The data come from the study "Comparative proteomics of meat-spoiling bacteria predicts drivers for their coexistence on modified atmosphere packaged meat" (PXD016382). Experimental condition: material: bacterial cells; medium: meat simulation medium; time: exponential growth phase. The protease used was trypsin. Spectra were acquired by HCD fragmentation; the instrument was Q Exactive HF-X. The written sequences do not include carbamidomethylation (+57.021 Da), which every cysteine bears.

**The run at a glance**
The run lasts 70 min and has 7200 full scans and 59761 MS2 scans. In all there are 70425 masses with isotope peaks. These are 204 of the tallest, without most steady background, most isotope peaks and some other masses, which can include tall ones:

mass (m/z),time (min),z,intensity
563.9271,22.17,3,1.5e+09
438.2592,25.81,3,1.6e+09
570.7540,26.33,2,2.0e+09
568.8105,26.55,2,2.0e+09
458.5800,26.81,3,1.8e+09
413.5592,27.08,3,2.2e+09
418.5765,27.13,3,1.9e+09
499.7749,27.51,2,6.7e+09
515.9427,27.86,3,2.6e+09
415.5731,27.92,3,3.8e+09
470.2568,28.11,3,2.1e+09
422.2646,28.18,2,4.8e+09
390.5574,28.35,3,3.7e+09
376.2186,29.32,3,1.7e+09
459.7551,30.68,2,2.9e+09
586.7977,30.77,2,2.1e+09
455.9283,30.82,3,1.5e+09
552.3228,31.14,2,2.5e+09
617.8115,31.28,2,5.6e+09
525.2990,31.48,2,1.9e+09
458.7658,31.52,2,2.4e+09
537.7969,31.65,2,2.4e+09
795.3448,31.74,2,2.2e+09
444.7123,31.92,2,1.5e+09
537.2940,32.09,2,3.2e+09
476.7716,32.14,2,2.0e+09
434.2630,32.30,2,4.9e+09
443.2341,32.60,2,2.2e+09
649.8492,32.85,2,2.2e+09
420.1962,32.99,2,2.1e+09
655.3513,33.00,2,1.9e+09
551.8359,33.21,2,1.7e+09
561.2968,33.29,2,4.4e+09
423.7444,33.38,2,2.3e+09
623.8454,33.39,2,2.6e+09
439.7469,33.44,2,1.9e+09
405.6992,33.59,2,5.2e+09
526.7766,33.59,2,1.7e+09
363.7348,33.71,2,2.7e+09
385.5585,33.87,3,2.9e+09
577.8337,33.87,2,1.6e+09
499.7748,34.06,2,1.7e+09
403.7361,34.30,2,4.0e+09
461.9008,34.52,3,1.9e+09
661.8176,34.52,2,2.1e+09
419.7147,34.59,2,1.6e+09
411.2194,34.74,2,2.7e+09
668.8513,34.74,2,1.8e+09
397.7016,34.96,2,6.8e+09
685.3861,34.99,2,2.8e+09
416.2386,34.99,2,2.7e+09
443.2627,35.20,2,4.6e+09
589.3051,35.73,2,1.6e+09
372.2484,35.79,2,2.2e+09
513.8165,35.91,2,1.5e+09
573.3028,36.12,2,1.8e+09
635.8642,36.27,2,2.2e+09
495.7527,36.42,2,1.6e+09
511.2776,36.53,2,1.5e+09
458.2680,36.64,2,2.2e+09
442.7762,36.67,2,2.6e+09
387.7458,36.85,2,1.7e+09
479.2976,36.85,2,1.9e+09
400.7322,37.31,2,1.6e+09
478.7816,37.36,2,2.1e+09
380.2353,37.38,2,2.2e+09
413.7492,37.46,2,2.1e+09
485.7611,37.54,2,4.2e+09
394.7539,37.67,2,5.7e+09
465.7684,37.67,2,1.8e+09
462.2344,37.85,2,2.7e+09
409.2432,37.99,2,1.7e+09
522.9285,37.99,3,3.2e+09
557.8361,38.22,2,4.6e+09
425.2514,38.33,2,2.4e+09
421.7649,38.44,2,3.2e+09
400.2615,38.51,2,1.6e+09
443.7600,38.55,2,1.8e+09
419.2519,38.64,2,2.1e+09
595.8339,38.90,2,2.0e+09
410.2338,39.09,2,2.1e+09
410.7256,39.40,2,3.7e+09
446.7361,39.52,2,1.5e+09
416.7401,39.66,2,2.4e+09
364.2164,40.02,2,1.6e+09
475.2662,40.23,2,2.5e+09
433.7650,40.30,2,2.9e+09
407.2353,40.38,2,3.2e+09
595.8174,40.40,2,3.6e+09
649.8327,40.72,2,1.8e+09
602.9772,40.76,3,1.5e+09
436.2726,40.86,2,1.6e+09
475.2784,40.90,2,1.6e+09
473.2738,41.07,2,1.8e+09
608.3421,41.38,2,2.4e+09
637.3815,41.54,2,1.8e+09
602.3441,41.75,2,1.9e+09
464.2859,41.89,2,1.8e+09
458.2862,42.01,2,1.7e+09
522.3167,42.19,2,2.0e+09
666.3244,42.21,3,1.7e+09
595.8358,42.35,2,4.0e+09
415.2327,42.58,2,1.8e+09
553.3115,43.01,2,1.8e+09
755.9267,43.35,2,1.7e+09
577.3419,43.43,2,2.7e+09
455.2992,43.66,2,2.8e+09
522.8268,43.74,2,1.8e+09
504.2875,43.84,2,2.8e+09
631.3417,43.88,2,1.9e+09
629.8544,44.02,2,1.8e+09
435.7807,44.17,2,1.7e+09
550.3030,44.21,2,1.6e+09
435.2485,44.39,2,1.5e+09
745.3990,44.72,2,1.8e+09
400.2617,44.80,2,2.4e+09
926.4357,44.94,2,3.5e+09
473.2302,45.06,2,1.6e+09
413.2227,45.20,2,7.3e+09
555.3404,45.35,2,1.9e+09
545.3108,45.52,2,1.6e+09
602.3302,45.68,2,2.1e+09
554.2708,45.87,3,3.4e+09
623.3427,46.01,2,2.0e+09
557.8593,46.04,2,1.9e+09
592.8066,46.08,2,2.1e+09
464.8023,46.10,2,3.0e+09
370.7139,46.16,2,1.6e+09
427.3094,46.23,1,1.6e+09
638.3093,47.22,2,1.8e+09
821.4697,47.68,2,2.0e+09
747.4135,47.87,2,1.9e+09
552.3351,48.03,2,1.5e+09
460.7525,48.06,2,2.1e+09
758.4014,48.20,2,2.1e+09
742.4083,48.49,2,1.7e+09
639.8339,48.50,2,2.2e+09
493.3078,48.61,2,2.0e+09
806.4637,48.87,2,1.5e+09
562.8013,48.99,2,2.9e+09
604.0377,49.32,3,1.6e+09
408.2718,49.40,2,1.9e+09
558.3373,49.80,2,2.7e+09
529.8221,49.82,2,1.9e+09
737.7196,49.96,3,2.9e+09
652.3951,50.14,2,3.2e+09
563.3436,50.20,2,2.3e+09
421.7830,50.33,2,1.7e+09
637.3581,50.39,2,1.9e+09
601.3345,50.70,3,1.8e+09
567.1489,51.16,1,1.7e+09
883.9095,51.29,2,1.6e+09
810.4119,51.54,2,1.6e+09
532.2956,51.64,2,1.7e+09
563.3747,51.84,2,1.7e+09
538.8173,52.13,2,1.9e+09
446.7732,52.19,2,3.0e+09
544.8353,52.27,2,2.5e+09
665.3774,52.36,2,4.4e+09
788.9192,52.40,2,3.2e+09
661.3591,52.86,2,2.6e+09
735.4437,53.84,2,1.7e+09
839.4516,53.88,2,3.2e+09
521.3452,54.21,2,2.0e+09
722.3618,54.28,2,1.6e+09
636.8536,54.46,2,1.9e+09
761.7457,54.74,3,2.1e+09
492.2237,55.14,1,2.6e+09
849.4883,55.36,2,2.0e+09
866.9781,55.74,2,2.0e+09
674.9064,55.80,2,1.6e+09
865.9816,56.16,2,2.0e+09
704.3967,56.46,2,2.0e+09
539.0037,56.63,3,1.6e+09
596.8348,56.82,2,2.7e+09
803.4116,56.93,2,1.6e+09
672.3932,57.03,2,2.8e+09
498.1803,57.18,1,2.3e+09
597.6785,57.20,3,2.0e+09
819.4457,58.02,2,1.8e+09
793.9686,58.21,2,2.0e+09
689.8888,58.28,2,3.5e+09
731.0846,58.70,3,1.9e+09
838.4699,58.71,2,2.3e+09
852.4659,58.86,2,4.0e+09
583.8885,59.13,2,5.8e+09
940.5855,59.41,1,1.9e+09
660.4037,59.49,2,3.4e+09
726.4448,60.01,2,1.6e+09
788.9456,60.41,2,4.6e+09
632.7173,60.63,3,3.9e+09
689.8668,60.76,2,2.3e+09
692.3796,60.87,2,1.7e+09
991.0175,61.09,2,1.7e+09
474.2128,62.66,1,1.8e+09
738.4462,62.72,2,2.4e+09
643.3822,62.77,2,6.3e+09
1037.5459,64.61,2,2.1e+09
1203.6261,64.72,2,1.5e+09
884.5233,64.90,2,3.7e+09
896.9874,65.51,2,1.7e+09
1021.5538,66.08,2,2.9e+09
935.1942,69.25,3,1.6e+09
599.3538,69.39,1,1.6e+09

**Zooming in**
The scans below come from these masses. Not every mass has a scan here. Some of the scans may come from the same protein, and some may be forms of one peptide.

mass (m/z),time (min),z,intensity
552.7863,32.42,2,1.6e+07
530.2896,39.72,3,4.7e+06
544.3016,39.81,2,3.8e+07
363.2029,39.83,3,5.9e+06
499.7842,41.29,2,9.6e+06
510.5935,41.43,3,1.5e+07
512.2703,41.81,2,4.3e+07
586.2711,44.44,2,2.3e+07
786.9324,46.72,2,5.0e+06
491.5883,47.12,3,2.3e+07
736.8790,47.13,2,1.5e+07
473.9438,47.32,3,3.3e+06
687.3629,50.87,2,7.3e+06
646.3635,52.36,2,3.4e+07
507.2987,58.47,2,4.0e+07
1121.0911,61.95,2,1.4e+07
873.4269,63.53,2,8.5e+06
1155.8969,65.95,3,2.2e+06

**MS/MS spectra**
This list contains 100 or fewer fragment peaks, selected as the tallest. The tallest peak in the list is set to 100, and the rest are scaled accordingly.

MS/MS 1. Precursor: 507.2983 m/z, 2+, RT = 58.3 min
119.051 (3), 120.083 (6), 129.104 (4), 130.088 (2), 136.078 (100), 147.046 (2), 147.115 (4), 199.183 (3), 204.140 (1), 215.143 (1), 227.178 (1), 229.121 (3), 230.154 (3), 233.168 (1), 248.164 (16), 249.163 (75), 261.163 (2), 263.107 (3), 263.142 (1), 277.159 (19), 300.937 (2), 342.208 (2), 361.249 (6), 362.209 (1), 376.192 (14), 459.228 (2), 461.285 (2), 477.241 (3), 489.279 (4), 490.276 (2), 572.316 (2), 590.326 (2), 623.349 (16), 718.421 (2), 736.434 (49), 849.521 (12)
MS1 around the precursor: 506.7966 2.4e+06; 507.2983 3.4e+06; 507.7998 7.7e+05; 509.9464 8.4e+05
Proposed sequence: YLIDFLTK as its M+1 isotope 0.99
Source protein: Metal-dependent carboxypeptidase (ypwA, A0A2X0QIF6)
Peak assignments: 136.078 Imm-Y, 249.163 a_2, 736.434 y_6, 277.159 b_2, 248.164 y_2, 623.349 y_5, 376.192 int. IDF, 849.521 y_7, 120.083 Imm-F, 361.249 y_3, 147.115 y_1, 489.279 int. LIDF, 129.104 y_1-H2O, 199.183 int. LI-CO, 229.121 int. ID, 477.241 int. DFLT, 230.154 y_2-H2O, 263.107 int. DF, 130.088 y_1-NH3, 718.421 y_6-H2O, 261.163 int. FL, 342.208 int. LID, 215.143 int. LT, 227.178 int. LI, 362.209 int. FLT, 233.168 int. FL-CO

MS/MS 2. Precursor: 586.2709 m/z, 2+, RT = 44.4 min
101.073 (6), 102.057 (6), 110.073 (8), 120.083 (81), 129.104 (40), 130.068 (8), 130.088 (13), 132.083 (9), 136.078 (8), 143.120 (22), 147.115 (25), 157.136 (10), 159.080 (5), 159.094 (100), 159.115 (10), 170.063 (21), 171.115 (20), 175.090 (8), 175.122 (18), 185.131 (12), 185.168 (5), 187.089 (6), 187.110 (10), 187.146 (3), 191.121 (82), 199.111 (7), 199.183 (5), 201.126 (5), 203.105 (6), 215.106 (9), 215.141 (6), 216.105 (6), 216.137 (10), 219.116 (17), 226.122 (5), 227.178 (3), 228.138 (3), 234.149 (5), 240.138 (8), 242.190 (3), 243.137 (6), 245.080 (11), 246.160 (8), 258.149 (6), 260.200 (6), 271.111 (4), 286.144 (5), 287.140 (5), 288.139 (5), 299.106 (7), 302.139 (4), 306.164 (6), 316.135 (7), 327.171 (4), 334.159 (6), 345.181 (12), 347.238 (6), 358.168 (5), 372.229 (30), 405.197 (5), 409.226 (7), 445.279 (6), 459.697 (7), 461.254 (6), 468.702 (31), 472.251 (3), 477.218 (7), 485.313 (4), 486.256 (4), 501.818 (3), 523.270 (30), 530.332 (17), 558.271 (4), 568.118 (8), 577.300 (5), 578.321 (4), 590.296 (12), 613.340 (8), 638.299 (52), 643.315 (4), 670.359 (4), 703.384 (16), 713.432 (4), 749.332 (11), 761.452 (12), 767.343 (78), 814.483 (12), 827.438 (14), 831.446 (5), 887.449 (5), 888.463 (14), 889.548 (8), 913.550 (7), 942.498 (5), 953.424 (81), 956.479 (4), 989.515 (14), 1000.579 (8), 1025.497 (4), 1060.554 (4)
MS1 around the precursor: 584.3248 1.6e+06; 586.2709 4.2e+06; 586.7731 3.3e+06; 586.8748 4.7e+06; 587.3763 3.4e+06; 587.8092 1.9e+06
Proposed sequence: AFWEDNYAR 0.99
Source protein: Metal-dependent carboxypeptidase (ypwA, A0A2X0QIF6)
Peak assignments: 159.094 Imm-W, 191.121 a_2, 120.083 Imm-F, 953.424 y_7, 767.343 y_6, 638.299 y_5, 468.702 y_7-NH3^2+, 523.270 y_4, 175.122 y_1, 219.116 b_2, 245.080 int. ED, 749.332 y_6-H2O, 246.160 y_2, 136.078 Imm-Y, 316.135 int. WE, 409.226 y_3, 477.218 y_7^2+, 334.159 int. FW, 102.057 Imm-E, 306.164 int. FW-CO, 288.139 int. WE-CO, 405.197 b_3
Likely also present: VASVDLTLPQK (2+), giving 147.115 y_1, 171.115 b_2, 258.149 b_3, 372.229 y_3, 485.313 y_4, 814.483 y_7, 913.550 y_8, 1000.579 y_9

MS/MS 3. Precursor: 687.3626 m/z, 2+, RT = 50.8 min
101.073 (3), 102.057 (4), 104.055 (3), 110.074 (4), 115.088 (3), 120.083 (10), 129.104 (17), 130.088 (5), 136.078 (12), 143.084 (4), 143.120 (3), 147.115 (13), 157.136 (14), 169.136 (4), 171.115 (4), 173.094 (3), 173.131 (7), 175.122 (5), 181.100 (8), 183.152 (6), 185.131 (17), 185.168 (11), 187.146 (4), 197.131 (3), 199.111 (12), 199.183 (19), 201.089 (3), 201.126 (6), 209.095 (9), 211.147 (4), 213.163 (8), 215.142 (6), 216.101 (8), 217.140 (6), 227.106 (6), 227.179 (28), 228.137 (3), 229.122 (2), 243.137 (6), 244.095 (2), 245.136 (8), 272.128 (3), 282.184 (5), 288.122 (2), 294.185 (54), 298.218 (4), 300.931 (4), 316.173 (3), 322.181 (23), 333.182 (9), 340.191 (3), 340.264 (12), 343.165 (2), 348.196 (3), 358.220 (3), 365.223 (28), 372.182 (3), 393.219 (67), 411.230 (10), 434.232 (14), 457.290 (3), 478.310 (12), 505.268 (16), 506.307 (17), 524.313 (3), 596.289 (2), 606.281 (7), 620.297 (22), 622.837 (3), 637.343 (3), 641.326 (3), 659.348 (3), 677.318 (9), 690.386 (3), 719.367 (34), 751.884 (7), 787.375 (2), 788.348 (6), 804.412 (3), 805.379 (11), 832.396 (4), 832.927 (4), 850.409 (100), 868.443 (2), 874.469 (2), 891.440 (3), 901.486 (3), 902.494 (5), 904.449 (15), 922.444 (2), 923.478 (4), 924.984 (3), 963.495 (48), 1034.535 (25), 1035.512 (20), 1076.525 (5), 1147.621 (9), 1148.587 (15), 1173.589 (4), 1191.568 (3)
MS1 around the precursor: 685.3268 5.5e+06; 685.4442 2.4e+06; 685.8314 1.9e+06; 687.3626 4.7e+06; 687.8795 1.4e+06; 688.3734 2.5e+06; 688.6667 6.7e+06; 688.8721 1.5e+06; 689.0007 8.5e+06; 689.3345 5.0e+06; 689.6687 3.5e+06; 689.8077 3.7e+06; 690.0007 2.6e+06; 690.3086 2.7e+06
Proposed sequence: EPLAIMVDATGEK 0.99
Source protein: Metal-dependent carboxypeptidase (ypwA, A0A2X0QIF6)
Peak assignments: 850.409 y_8, 393.219 b_4-H2O, 963.495 y_9, 719.367 y_7, 1034.535 y_10, 322.181 b_3-H2O, 620.297 y_6, 129.104 y_1-H2O, 506.307 b_5-H2O, 185.131 int. LA, 505.268 y_5, 157.136 int. LA-CO, 434.232 y_4, 147.115 y_1, 199.111 a_2, 411.230 b_4, 209.095 b_2-H2O, 333.182 y_3, 1147.621 y_11, 245.136 int. IM, 217.140 int. IM-CO, 227.106 b_2, 183.152 int. PL-CO, 130.088 y_1-NH3, 282.184 int. PLA, 211.147 int. PL, 102.057 a_1, 298.218 int. LAI, 832.396 y_8-H2O, 340.191 b_3, 104.055 Imm-M, 524.313 b_5, 173.094 int. AT, 622.837 y_12^2+, 316.173 int. AIM, 637.343 b_6-H2O, 288.122 int. DAT

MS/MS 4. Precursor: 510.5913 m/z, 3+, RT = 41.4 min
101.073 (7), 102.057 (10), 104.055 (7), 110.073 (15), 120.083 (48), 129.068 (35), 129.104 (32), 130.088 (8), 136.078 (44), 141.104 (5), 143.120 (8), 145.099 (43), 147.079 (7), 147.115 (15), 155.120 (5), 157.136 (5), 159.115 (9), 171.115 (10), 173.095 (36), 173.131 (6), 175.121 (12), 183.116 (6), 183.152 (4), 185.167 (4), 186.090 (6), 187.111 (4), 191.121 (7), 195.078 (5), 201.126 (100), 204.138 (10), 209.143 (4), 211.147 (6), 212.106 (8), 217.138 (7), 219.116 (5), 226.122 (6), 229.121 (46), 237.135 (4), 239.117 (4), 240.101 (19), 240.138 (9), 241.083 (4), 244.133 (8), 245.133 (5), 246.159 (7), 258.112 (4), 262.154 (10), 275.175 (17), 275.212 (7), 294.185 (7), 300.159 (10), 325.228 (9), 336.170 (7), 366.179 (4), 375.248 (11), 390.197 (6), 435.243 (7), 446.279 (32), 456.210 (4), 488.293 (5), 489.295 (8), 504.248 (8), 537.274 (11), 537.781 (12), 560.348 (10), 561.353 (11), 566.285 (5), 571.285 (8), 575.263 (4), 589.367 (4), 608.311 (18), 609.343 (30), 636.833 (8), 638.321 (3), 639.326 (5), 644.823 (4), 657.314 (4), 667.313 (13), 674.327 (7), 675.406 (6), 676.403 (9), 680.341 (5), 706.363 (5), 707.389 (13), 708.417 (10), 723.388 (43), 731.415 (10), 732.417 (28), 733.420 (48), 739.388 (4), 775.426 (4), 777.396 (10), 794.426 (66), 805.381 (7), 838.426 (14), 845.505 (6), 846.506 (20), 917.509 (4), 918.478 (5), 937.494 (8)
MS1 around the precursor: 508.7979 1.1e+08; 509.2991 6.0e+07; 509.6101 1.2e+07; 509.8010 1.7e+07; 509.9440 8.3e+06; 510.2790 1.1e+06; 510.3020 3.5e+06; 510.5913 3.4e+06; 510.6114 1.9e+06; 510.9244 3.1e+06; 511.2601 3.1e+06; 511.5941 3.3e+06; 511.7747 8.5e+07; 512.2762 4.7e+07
Proposed sequence: EQPTHVMVAFDAGK 0.99
Source protein: DNA polymerase I (polA, A0A1D2LXK9)
Peak assignments: 120.083 Imm-F, 129.104 y_1-H2O, 240.101 b_2-H2O, 608.311 y_6, 275.175 y_3, 110.073 Imm-H, 147.115 y_1, 838.426 y_8, 537.781 y_10^2+, 537.274 y_5, 102.057 a_1, 204.138 y_2, 937.494 y_9, 130.088 y_1-NH3, 636.833 y_12^2+, 101.073 Imm-Q, 104.055 Imm-M, 435.243 int. PTHV, 805.381 b_7-H2O, 336.170 int. PTH, 566.285 int. PTHVM, 575.263 b_5-H2O, 258.112 b_2, 187.111 y_2-NH3, 241.083 b_2-NH3

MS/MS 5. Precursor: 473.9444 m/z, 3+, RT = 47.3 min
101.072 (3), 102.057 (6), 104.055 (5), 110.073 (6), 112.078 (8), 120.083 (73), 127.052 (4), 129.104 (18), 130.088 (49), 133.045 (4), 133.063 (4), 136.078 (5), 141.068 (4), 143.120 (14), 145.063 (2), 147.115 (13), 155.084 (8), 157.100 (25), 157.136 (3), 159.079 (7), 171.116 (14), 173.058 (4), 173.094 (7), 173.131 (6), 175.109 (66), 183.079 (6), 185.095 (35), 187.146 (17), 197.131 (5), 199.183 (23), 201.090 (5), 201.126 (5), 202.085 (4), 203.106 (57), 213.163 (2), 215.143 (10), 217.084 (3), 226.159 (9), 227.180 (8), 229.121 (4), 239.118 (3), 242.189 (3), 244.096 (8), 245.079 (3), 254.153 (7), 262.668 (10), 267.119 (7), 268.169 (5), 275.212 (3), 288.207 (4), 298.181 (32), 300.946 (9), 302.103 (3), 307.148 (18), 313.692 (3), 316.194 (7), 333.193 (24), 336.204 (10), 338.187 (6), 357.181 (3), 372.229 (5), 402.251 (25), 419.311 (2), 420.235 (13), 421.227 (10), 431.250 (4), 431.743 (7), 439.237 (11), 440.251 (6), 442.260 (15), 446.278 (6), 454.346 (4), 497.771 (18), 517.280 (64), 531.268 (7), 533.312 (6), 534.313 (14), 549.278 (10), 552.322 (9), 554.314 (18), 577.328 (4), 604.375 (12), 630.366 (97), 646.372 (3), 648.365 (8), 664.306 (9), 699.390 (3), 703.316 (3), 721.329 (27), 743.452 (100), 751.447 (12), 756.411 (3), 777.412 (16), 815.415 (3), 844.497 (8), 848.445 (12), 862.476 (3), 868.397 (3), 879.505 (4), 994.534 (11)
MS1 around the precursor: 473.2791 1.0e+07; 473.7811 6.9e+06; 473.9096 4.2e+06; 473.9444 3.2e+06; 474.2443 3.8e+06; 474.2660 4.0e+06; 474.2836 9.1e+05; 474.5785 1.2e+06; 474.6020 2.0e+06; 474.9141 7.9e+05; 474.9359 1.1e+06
Proposed sequence: KLVLFDGNSLASR 0.90
Source protein: DNA polymerase I (polA, A0A1D2LXK9)
Peak assignments: 120.083 Imm-F, 333.193 y_3, 446.278 y_4, 533.312 y_5, 454.346 b_4, 242.189 b_2
Likely also present: SLHTLFGDELCK (3+), giving 147.115 y_1, 201.126 b_2, 307.148 y_2, 338.187 b_3, 420.235 y_3, 439.237 b_4, 549.278 y_4, 552.322 b_5, 664.306 y_5, 699.390 b_6, 721.329 y_6, 756.411 b_7, 868.397 y_7

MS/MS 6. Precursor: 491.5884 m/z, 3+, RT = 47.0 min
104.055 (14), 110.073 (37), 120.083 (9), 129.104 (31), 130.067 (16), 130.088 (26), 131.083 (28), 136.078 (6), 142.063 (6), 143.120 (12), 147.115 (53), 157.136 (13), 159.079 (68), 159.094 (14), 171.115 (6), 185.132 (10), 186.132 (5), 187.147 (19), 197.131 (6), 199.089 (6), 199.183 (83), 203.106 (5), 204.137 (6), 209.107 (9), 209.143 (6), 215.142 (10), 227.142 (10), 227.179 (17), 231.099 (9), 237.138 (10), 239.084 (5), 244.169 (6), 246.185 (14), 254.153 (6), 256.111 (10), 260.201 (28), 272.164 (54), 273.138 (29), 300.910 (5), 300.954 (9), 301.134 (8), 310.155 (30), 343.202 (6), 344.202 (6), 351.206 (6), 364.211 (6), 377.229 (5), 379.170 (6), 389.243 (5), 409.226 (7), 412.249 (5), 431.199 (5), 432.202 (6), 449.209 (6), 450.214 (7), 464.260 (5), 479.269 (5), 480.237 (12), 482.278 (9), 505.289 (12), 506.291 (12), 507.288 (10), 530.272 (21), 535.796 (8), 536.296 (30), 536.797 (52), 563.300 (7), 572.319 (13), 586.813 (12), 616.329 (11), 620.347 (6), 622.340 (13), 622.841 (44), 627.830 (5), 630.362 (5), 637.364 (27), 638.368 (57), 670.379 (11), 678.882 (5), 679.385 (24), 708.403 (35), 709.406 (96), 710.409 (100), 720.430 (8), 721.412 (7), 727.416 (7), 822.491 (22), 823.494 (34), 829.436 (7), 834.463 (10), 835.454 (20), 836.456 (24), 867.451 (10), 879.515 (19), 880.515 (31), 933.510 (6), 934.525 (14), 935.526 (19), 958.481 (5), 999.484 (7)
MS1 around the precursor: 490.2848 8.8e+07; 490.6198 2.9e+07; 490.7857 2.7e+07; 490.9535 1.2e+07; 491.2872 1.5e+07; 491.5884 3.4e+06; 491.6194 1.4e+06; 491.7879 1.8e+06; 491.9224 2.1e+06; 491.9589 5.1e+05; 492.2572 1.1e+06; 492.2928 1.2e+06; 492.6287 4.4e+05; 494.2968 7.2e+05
Proposed sequence: NWLTENVHQFGK 0.90
Source protein: Metal-dependent carboxypeptidase (ypwA, A0A2X0QIF6)
Peak assignments: 147.115 y_1, 110.073 Imm-H, 129.104 y_1-H2O, 273.138 a_2, 130.088 y_1-NH3, 530.272 y_9^2+, 159.094 Imm-W, 586.813 y_10^2+, 616.329 y_5, 120.083 Imm-F, 301.134 b_2, 829.436 y_7, 204.137 y_2, 351.206 y_3, 479.269 y_4, 958.481 y_8

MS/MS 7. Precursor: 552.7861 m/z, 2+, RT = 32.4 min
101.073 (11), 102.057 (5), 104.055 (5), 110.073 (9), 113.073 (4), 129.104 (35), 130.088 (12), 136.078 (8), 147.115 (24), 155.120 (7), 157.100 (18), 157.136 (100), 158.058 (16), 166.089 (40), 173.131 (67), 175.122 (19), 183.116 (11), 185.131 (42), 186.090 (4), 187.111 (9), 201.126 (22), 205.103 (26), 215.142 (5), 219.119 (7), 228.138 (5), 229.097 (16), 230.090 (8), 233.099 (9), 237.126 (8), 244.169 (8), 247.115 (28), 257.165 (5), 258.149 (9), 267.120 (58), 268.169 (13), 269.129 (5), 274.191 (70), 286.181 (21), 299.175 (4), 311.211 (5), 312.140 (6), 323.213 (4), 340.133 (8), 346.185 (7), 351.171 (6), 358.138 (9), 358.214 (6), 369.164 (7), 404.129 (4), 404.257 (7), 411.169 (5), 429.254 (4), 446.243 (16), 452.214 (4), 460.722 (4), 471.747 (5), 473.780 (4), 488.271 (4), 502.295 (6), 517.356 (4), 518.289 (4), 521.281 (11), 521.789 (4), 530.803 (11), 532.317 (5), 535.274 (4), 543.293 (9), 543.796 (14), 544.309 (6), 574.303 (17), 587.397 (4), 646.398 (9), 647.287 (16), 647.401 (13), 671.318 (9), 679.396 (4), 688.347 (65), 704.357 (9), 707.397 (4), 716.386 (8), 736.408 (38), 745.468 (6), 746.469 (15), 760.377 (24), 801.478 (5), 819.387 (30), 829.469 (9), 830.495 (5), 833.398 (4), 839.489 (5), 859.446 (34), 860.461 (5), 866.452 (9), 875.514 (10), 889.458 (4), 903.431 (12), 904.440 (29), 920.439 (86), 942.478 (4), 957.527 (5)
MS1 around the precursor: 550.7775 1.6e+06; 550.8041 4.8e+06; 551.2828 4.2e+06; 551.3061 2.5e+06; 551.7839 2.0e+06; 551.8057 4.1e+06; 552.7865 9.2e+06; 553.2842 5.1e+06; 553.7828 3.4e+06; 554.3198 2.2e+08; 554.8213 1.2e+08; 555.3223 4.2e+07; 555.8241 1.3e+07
Proposed sequence: AITMNQGDVR 0.99
Source protein: Metal-dependent carboxypeptidase (ypwA, A0A2X0QIF6)
Peak assignments: 157.136 a_2, 920.439 y_8, 274.191 y_2, 688.347 y_6, 185.131 b_2, 819.387 y_7, 286.181 b_3, 175.122 y_1, 574.303 y_5, 446.243 y_4, 268.169 b_3-H2O, 101.073 Imm-Q, 671.318 y_6-NH3, 346.185 int. ITM, 104.055 Imm-M, 257.165 y_2-NH3, 460.722 y_8^2+, 452.214 y_8-NH3^2+

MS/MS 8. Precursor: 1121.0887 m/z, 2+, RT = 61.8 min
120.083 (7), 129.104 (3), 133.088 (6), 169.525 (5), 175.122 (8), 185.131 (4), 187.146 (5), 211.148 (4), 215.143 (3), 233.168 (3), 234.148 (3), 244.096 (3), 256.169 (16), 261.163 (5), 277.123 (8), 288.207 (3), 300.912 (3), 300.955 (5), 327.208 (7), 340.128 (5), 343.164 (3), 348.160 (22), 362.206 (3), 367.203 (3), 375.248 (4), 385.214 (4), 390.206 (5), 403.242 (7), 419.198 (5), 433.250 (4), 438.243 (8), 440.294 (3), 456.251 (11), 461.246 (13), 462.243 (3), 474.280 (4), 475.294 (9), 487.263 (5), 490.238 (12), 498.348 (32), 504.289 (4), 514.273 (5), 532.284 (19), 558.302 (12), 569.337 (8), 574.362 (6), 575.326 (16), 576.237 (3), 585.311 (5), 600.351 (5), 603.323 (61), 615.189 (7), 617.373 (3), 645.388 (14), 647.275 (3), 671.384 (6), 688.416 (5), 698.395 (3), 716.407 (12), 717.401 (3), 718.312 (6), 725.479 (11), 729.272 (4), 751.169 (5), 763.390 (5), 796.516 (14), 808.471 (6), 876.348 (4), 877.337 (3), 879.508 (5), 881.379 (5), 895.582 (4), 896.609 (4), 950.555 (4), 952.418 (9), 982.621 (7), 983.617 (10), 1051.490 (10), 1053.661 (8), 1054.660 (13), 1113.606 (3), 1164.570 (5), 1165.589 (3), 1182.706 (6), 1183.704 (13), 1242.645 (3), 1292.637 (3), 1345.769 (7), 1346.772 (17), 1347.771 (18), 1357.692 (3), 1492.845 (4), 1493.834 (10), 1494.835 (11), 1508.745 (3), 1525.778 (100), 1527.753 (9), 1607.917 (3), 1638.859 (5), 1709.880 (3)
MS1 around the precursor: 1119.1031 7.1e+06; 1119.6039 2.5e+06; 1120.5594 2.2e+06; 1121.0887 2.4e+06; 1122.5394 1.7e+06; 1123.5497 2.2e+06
Proposed sequence: AALFEAIPADEYAAYAVLQSK 0.99
Source protein: Metal-dependent carboxypeptidase (ypwA, A0A2X0QIF6)
Peak assignments: 1525.778 y_14, 603.323 b_6, 348.160 int. FEA, 532.284 b_5, 256.169 b_3, 575.326 a_6, 461.246 int. ALFE, 716.407 b_7, 475.294 y_4, 403.242 b_4, 120.083 Imm-F, 808.471 y_7, 574.362 y_5, 879.508 y_8, 514.273 b_5-H2O, 688.416 a_7, 763.390 y_14^2+, 1638.859 y_15, 585.311 b_6-H2O, 390.206 int. LFE, 950.555 y_9, 504.289 a_5, 129.104 y_1-H2O, 1242.645 y_11, 1508.745 y_14-NH3, 234.148 y_2, 1709.880 y_16, 698.395 b_7-H2O, 362.206 y_3, 1357.692 y_12, 576.237 int. PADEY, 647.275 int. PADEYA, 1113.606 y_10

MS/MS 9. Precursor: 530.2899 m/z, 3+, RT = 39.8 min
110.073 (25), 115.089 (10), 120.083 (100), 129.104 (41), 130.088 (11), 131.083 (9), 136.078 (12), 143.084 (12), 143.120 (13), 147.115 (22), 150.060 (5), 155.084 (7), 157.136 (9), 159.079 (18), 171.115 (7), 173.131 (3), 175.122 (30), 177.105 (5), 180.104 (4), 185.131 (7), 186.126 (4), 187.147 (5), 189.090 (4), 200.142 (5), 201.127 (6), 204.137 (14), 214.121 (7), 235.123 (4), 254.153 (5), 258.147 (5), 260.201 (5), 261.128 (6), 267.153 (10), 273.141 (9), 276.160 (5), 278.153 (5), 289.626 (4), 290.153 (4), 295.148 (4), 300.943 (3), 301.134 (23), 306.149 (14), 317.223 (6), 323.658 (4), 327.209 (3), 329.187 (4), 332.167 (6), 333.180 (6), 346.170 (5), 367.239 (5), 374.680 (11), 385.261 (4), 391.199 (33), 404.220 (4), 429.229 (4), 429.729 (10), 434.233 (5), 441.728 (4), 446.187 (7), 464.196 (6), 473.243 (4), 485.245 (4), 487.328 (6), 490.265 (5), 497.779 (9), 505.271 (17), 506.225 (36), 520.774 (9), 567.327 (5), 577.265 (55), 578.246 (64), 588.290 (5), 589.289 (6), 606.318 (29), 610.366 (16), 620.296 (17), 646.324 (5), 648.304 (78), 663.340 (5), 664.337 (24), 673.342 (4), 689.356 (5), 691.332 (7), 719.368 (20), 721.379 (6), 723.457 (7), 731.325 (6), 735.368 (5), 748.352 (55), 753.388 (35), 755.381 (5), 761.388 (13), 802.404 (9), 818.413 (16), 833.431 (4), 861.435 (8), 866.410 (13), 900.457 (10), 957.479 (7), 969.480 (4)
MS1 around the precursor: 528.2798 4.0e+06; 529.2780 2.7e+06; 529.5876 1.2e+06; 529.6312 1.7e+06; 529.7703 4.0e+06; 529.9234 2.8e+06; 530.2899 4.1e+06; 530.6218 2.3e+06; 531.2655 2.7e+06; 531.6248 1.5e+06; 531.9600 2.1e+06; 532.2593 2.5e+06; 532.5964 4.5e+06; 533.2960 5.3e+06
Compared with scan 3, this peptide measures about 215.14 Da heavier. Recurring here: that scan's y_1, y_3, y_4, y_5, y_6 and y_7.
Proposed sequence: AKEPLAIM[+15.9949]VDATGEK 0.90
Source protein: Metal-dependent carboxypeptidase (ypwA, A0A2X0QIF6)
Peak assignments: 129.104 y_1-H2O, 147.115 y_1, 719.368 y_7, 620.296 y_6, 505.271 y_5, 610.366 b_6, 866.410 y_8, 130.088 y_1-NH3, 802.404 y_8-CH4SO, 723.457 b_7, 333.180 y_3, 200.142 b_2, 434.233 y_4, 276.160 y_2, 258.147 y_2-H2O, 329.187 b_3

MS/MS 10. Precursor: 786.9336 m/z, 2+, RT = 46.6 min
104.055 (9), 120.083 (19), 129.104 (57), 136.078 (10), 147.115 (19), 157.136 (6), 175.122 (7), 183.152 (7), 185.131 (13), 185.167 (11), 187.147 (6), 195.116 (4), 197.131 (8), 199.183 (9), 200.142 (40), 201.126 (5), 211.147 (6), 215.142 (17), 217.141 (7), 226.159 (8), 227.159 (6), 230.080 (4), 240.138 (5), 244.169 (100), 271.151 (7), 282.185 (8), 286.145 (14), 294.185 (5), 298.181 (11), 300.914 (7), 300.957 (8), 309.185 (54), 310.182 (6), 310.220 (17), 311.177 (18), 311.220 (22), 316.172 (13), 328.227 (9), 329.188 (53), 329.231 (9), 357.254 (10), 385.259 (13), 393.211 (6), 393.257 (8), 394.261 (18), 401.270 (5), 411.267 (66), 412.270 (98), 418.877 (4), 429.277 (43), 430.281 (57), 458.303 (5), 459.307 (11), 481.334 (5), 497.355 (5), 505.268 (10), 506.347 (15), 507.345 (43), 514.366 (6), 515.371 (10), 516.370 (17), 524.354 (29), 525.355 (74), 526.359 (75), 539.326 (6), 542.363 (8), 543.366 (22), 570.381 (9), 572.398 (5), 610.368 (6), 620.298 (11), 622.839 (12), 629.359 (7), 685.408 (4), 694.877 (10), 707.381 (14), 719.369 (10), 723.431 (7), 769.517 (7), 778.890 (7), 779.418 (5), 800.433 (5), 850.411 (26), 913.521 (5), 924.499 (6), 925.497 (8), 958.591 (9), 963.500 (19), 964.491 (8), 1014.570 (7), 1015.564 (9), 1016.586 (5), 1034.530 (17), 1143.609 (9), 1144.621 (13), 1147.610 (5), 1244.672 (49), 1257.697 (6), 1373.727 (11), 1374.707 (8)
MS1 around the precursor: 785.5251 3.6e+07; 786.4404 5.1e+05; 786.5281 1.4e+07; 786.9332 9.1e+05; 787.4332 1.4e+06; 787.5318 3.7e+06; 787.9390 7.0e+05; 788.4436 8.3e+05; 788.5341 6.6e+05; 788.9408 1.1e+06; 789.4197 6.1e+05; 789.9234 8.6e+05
Against scan 9, the neutral mass is about 16.00 Da lighter. Shared peaks include that scan's b_2, b_3, b_6, y_1, y_5, y_6 and y_7. Moved by the same mass: scan 9's y_8 to 850.411.
Proposed sequence: AKEPLAIMVDATGEK 0.99
Source protein: Metal-dependent carboxypeptidase (ypwA, A0A2X0QIF6)
Peak assignments: 129.104 y_1-H2O, 329.188 b_3, 1244.672 y_12, 200.142 b_2, 850.411 y_8, 147.115 y_1, 963.500 y_9, 311.177 b_3-H2O, 1034.530 y_10, 622.839 y_12^2+, 1373.727 y_13, 620.298 y_6, 719.369 y_7, 505.268 y_5, 104.055 Imm-M, 539.326 b_5, 610.368 b_6, 1147.610 y_11

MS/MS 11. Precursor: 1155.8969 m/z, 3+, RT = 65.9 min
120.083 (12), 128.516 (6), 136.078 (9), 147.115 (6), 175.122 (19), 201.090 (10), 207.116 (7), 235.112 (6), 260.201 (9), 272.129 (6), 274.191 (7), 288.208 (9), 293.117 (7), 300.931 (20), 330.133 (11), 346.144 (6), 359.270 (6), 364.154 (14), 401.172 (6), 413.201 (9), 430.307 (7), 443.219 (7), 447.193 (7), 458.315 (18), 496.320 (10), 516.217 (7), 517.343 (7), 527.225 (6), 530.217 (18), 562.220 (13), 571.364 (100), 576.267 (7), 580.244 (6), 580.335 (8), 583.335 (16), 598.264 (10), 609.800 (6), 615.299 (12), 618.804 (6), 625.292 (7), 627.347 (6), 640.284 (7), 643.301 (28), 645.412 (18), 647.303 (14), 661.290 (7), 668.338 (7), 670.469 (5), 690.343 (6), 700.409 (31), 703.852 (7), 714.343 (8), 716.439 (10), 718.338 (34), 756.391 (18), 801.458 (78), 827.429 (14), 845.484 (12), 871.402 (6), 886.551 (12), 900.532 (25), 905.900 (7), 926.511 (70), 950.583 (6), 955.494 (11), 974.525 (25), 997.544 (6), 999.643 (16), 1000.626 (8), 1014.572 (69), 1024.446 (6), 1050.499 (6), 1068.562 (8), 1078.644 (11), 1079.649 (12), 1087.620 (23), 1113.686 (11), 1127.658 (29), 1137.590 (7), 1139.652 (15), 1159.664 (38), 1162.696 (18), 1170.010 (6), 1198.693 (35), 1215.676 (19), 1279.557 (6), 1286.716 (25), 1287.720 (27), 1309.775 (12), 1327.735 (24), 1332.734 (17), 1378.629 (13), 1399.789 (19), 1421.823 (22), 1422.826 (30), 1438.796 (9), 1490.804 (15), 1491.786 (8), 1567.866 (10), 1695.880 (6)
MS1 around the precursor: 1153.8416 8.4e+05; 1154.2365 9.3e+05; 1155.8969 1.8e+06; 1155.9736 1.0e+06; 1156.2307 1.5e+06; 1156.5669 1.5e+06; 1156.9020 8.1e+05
Proposed sequence: FQHYAAPSFDDVSFESFYEALNVTEPSLVR 0.99
Source protein: Metal-dependent carboxypeptidase (ypwA, A0A2X0QIF6)
Peak assignments: 571.364 y_5, 801.458 y_7, 1014.572 y_9, 1198.693 y_11, 718.338 b_6, 700.409 y_6, 1127.658 y_10, 900.532 y_8, 1327.735 y_12, 175.122 y_1, 1490.804 y_13, 647.303 b_5, 364.154 int. SFE, 562.220 int. PSFDD, 1378.629 b_12, 120.083 Imm-F, 330.133 int. DDV, 136.078 Imm-Y, 413.201 b_3, 905.900 b_16-H2O^2+, 274.191 y_2, 576.267 b_4, 661.290 int. PSFDDV, 640.284 b_11^2+, 447.193 int. PSFD, 346.144 int. SFE-H2O, 1279.557 b_11, 690.343 a_6, 997.544 y_9-NH3, 1170.010 b_20^2+, 527.225 int. ESFY
Likely also present: VTNDNAQEEFYLTDVIGILR (2+), giving 288.208 y_2, 458.315 y_4, 670.469 y_6, 886.551 y_8, 1162.696 y_10, 1309.775 y_11, 1567.866 y_13

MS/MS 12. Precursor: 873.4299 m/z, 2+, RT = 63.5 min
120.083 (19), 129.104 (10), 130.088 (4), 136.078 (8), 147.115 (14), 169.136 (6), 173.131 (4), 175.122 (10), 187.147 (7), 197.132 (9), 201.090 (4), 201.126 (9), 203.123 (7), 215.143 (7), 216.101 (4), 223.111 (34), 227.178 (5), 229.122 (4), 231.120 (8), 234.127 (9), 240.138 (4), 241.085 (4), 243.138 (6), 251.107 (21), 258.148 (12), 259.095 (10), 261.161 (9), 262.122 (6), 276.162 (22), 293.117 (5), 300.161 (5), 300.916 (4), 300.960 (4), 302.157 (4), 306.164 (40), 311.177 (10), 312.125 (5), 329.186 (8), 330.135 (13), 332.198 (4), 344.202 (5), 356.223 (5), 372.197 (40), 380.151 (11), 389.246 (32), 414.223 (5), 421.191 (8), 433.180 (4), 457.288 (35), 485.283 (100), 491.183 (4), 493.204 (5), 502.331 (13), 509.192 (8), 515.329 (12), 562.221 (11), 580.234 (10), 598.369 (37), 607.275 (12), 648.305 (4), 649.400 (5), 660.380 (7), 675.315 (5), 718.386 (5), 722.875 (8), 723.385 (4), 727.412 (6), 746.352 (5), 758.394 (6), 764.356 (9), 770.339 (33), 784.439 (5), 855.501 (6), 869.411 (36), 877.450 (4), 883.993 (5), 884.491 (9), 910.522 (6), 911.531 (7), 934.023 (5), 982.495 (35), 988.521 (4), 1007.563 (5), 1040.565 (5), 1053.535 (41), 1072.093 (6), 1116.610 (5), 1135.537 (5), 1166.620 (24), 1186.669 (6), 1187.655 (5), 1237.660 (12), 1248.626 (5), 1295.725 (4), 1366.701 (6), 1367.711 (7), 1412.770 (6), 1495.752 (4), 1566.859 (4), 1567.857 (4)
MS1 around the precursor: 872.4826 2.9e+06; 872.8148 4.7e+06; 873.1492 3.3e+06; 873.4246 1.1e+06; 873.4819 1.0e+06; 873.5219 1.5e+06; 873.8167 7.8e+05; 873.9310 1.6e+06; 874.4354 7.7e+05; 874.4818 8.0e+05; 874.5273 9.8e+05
Proposed sequence: SYEEALALVYWDMR 0.99
Source protein: Metal-dependent carboxypeptidase (ypwA, A0A2X0QIF6)
Peak assignments: 1053.535 y_8, 306.164 y_2, 869.411 y_6, 982.495 y_7, 223.111 a_2, 770.339 y_5, 1166.620 y_9, 251.107 b_2, 330.135 int. EEA, 607.275 y_4, 1237.660 y_10, 562.221 b_5-H2O, 380.151 b_3, 175.122 y_1, 580.234 b_5, 764.356 b_7, 136.078 Imm-Y, 421.191 y_3, 509.192 b_4, 1367.711 y_11 iso1, 1366.701 y_11, 675.315 b_6-H2O, 312.125 int. EEA-H2O, 746.352 b_7-H2O, 493.204 int. YEEA, 491.183 b_4-H2O, 877.450 b_8, 1495.752 y_12
Likely also present: LTNFGAFVTVNGVDGLVHISQLANK (3+), giving 147.115 y_1, 215.143 b_2, 261.161 y_2, 329.186 b_3, 332.198 y_3, 660.380 y_6, 910.522 y_8

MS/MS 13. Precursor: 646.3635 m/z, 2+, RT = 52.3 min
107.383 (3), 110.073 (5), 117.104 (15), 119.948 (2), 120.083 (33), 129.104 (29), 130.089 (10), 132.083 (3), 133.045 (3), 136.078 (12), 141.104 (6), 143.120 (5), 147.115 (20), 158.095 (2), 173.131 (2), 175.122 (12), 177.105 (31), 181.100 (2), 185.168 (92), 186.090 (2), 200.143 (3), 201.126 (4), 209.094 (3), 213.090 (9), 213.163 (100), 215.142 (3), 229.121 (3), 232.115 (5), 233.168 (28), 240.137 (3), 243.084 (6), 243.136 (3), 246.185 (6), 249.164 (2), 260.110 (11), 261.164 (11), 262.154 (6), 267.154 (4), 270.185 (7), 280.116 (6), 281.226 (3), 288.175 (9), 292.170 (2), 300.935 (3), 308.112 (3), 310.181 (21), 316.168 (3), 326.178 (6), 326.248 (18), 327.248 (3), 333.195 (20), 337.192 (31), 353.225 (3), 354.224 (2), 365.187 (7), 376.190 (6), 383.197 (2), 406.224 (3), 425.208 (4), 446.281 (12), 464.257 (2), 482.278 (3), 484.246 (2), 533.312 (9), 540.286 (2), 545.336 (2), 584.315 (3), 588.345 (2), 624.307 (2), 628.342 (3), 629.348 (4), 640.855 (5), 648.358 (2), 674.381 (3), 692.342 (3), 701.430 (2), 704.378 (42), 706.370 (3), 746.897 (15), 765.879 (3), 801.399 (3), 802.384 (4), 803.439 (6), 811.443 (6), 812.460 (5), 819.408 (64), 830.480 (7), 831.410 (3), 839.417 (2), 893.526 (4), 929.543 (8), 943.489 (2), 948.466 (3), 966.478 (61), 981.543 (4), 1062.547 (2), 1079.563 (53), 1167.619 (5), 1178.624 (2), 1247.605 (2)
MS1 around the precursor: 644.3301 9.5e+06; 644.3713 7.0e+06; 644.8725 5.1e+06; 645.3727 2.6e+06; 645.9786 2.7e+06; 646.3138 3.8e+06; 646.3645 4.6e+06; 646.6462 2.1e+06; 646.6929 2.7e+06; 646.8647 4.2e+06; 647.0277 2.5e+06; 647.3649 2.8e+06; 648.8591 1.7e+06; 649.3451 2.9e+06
Against scan 5, this peptide measures about 128.10 Da lighter. Shared peaks include that scan's y_3, y_4 and y_5. Moved by the same mass: that scan's b_4 to 326.248 (b_3 here).
Proposed sequence: LVLFDGNSLASR 0.99
Source protein: DNA polymerase I (polA, A0A1D2LXK9)
Peak assignments: 213.163 b_2, 185.168 a_2, 819.408 y_8, 966.478 y_9, 1079.563 y_10, 704.378 y_7, 120.083 Imm-F, 233.168 int. LF-CO, 333.195 y_3, 326.248 b_3, 446.281 y_4, 175.122 y_1, 261.164 int. LF, 533.312 y_5, 376.190 int. LFD, 262.154 y_2, 629.348 y_6-H2O, 201.126 int. SL, 802.384 y_8-NH3, 316.168 y_3-NH3, 948.466 y_9-H2O, 801.399 y_8-H2O, 173.131 int. SL-CO, 540.286 y_10^2+, 158.095 y_1-NH3, 1062.547 y_10-NH3, 1178.624 y_11, 588.345 b_5

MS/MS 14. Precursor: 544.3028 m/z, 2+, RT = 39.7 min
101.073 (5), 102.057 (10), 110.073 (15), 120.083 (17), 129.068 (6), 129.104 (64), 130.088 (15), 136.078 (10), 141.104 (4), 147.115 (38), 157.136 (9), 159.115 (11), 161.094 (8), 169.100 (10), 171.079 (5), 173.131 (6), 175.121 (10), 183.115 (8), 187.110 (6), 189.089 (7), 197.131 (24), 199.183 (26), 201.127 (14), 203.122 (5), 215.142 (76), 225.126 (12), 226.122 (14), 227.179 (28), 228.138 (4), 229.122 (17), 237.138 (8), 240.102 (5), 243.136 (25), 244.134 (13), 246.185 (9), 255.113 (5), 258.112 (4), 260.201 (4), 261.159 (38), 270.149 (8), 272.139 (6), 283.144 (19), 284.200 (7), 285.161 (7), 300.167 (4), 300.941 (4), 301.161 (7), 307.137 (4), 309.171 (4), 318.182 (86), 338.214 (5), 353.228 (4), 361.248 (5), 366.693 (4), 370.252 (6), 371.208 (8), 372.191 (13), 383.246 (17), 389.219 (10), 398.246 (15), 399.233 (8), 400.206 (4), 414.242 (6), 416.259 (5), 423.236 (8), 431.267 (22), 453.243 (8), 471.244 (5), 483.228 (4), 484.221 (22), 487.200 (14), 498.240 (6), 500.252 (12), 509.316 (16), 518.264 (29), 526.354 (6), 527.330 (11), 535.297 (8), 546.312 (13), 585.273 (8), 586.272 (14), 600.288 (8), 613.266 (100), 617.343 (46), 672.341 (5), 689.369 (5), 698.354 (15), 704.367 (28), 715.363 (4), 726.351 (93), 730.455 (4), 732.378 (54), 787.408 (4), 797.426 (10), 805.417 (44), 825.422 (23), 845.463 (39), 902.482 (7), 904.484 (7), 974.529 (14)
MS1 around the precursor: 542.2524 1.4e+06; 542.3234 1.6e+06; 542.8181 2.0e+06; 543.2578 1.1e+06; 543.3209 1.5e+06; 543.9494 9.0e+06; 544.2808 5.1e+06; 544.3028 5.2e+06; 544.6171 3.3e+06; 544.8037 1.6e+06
Proposed sequence: ELLDAYHVK 0.99
Source protein: DNA polymerase I (polA, A0A1D2LXK9)
Peak assignments: 215.142 a_2, 129.104 y_1-H2O, 732.378 y_6, 617.343 y_5, 845.463 y_7, 147.115 y_1, 243.136 b_2, 383.246 y_3, 110.073 Imm-H, 130.088 y_1-NH3, 487.200 int. DAYH, 546.312 y_4, 225.126 b_2-H2O, 136.078 Imm-Y, 102.057 a_1, 246.185 y_2, 453.243 b_4-H2O, 423.236 y_7^2+, 535.297 parent-H2O^2+, 338.214 b_3-H2O, 471.244 int. AYHV, 400.206 int. YHV, 366.693 y_6^2+

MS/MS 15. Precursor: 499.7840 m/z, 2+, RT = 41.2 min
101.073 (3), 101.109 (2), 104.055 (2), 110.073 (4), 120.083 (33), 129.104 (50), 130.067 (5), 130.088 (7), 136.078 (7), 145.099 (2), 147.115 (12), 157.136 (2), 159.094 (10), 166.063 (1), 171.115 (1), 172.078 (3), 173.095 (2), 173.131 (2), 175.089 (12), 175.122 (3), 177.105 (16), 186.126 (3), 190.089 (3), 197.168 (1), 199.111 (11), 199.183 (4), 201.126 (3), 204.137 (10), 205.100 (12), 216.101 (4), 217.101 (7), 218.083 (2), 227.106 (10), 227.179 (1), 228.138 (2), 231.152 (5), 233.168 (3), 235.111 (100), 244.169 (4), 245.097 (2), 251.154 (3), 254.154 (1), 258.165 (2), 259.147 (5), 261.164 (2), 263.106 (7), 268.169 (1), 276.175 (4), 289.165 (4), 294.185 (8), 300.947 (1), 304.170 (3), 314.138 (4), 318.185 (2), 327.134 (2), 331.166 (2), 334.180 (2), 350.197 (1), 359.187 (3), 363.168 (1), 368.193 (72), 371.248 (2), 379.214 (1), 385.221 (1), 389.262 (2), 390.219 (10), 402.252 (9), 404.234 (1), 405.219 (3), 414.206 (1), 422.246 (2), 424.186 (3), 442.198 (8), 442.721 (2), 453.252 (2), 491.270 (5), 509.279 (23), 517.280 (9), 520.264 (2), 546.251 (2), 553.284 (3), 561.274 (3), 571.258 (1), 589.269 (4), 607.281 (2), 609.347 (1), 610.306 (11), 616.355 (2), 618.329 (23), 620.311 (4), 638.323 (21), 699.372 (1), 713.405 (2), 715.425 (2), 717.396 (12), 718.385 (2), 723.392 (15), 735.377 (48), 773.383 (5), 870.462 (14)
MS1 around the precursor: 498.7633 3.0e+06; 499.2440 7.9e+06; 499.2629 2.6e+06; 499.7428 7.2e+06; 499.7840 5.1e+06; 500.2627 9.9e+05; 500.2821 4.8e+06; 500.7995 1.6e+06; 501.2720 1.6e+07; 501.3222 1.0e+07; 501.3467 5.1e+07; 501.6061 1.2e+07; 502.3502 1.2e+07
Proposed sequence: KFIGYWGK 0.99
Source protein: Metal-dependent carboxypeptidase (ypwA, A0A2X0QIF6)
Peak assignments: 129.104 y_1-H2O, 120.083 Imm-F, 723.392 y_6, 870.462 y_7, 147.115 y_1, 610.306 y_5, 390.219 y_3, 159.094 Imm-W, 204.137 y_2, 136.078 Imm-Y, 130.088 y_1-NH3, 491.270 parent-NH3^2+, 259.147 b_2-NH3, 276.175 b_2, 186.126 y_2-H2O, 553.284 y_4, 258.165 b_2-H2O, 101.109 a_1, 371.248 b_3-H2O, 389.262 b_3, 609.347 b_5
Likely also present: DFPESQFK (2+), giving 263.106 b_2, 294.185 y_2, 422.246 y_3, 509.279 y_4, 638.323 y_5, 735.377 y_6

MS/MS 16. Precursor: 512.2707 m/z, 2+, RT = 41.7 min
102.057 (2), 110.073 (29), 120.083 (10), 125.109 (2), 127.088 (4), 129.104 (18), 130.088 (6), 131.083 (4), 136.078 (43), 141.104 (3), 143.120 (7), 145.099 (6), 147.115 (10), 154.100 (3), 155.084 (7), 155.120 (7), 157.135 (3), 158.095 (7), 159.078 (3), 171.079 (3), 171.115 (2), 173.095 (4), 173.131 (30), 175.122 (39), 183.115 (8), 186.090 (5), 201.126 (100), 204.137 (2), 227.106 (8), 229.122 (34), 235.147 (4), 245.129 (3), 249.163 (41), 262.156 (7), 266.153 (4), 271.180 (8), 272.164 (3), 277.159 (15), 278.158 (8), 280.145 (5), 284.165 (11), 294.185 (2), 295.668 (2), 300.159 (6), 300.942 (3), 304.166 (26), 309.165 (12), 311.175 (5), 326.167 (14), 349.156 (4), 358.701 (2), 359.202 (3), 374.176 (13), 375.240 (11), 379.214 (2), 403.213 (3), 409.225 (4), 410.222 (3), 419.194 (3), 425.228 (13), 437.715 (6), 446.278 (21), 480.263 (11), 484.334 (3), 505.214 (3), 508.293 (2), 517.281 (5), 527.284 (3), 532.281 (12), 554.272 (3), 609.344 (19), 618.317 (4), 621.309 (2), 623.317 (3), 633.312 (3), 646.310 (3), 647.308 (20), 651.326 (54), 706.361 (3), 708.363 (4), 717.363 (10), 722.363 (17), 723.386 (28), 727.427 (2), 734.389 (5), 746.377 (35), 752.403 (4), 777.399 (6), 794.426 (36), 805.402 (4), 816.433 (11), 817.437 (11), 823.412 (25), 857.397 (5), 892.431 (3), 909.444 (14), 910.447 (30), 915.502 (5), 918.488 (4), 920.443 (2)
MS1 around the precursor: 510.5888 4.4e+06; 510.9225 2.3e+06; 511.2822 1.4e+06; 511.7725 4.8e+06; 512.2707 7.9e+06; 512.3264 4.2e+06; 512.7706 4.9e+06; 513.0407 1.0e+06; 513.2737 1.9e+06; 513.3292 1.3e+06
Proposed sequence: LSTAPEFMK 0.99
Source protein: Metal-dependent carboxypeptidase (ypwA, A0A2X0QIF6)
Peak assignments: 201.126 b_2, 651.326 y_5, 746.377 b_7, 910.447 y_8, 173.131 a_2, 823.412 y_7, 129.104 y_1-H2O, 722.363 y_6, 326.167 y_5^2+, 374.176 int. PEF, 425.228 y_3, 284.165 b_3-H2O, 147.115 y_1, 120.083 Imm-F, 183.115 b_2-H2O, 278.158 y_2, 130.088 y_1-NH3, 805.402 y_7-H2O, 892.431 y_8-H2O, 554.272 y_4, 633.312 y_5-H2O, 102.057 Imm-E
Likely also present: DLANYAISR (2+), giving 175.122 y_1, 229.122 b_2, 262.156 y_2, 300.159 b_3, 375.240 y_3, 446.278 y_4, 609.344 y_5, 723.386 y_6, 794.426 y_7

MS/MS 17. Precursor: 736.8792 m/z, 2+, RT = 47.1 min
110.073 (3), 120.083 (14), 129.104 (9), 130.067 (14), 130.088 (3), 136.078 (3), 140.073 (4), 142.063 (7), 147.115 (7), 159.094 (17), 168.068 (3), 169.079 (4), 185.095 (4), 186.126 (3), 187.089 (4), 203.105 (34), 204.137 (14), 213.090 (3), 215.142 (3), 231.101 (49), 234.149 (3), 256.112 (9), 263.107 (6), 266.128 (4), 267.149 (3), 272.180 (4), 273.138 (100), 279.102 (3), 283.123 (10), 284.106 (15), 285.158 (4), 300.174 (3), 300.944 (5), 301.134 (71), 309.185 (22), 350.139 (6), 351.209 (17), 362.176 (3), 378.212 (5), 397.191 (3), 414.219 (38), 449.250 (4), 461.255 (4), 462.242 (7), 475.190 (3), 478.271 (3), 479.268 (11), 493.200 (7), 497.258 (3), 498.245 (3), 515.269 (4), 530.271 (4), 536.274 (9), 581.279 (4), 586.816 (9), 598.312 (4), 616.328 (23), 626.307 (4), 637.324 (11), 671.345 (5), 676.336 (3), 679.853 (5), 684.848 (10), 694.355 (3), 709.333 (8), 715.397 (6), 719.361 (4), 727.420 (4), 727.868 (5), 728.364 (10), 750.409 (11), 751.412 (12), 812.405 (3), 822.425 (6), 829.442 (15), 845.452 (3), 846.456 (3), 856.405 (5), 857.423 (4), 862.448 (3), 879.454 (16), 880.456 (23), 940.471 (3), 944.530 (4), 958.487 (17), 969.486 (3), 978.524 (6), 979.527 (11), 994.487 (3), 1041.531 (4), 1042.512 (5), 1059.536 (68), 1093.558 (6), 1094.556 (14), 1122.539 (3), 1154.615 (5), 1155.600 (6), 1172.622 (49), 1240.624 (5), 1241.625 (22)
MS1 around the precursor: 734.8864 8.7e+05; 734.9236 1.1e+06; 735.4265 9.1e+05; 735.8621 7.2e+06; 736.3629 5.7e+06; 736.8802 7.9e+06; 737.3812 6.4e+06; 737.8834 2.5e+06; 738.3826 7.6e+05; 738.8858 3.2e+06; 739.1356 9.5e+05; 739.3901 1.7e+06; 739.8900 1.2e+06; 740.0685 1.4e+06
The same neutral mass as scan 6, at another charge and at about the same time. The peaks in common include scan 6's y_2, y_3, y_4, y_5, y_7, y_8, y_9^2+ and y_10^2+.
Proposed sequence: NWLTENVHQFGK 0.99
Source protein: Metal-dependent carboxypeptidase (ypwA, A0A2X0QIF6)
Peak assignments: 273.138 a_2, 301.134 b_2, 1059.536 y_9, 1172.622 y_10, 414.219 b_3, 616.328 y_5, 351.209 y_3, 958.487 y_8, 159.094 Imm-W, 829.442 y_7, 284.106 b_2-NH3, 1094.556 a_9, 204.137 y_2, 120.083 Imm-F, 479.268 y_4, 728.364 parent-NH3^2+, 283.123 b_2-H2O, 129.104 y_1-H2O, 586.816 y_10^2+, 147.115 y_1, 462.242 y_4-NH3, 715.397 y_6, 1155.600 y_10-NH3, 1042.512 y_9-NH3, 1154.615 y_10-H2O, 671.345 y_11-NH3^2+, 679.853 y_11^2+, 727.868 parent-H2O^2+, 626.307 b_10-H2O^2+, 857.423 b_7, 461.255 y_4-H2O, 272.180 int. WL-CO, 266.128 int. HQ, 530.271 y_9^2+, 1041.531 y_9-H2O, 515.269 b_4, 1122.539 b_9, 397.191 b_3-NH3, 497.258 b_4-H2O, 940.471 y_8-H2O, 994.487 b_8, 110.073 Imm-H, 215.142 int. LT, 498.245 b_4-NH3, 130.088 y_1-NH3, 300.174 int. WL, 186.126 y_2-H2O
Likely also present: TEFDVELTSAGSSK (2+), giving 231.101 b_2, 234.149 y_2, 493.200 b_4, 536.274 y_6, 637.324 y_7, 750.409 y_8, 879.454 y_9, 978.524 y_10, 1093.558 y_11, 1240.624 y_12

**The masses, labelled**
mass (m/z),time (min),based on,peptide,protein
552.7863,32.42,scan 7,AITMNQGDVR,ypwA
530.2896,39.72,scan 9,AKEPLAIM[+15.9949]VDATGEK,ypwA
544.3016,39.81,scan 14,ELLDAYHVK,polA
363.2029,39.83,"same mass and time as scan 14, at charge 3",ELLDAYHVK,polA
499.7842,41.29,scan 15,KFIGYWGK,ypwA
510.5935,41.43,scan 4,EQPTHVMVAFDAGK,polA
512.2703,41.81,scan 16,LSTAPEFMK,ypwA
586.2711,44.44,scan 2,AFWEDNYAR,ypwA
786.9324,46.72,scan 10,AKEPLAIMVDATGEK,ypwA
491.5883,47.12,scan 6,NWLTENVHQFGK,ypwA
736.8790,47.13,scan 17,NWLTENVHQFGK,ypwA
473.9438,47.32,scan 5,KLVLFDGNSLASR,polA
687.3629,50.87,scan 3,EPLAIMVDATGEK,ypwA
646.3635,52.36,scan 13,LVLFDGNSLASR,polA
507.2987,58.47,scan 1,YLIDFLTK as its M+1 isotope,ypwA
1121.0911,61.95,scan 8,AALFEAIPADEYAAYAVLQSK,ypwA
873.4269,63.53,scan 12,SYEEALALVYWDMR,ypwA
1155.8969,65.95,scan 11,FQHYAAPSFDDVSFESFYEALNVTEPSLVR,ypwA

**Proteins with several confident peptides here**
- Scans 1, 2, 3, 6, 7, 8, 9, 10, 11, 12, 15, 16 and 17: 11 peptides of Metal-dependent carboxypeptidase (ypwA, A0A2X0QIF6). These scans cover residues 20-33, 58-66, 93-113, 143-150, 238-247, 311-349, 455-481 and 486-493 of its 502 residues.
- Scans 4, 5, 13 and 14: 4 peptides of DNA polymerase I (polA, A0A1D2LXK9). These scans cover residues 5-17, 50-63 and 94-102 of its 879 residues.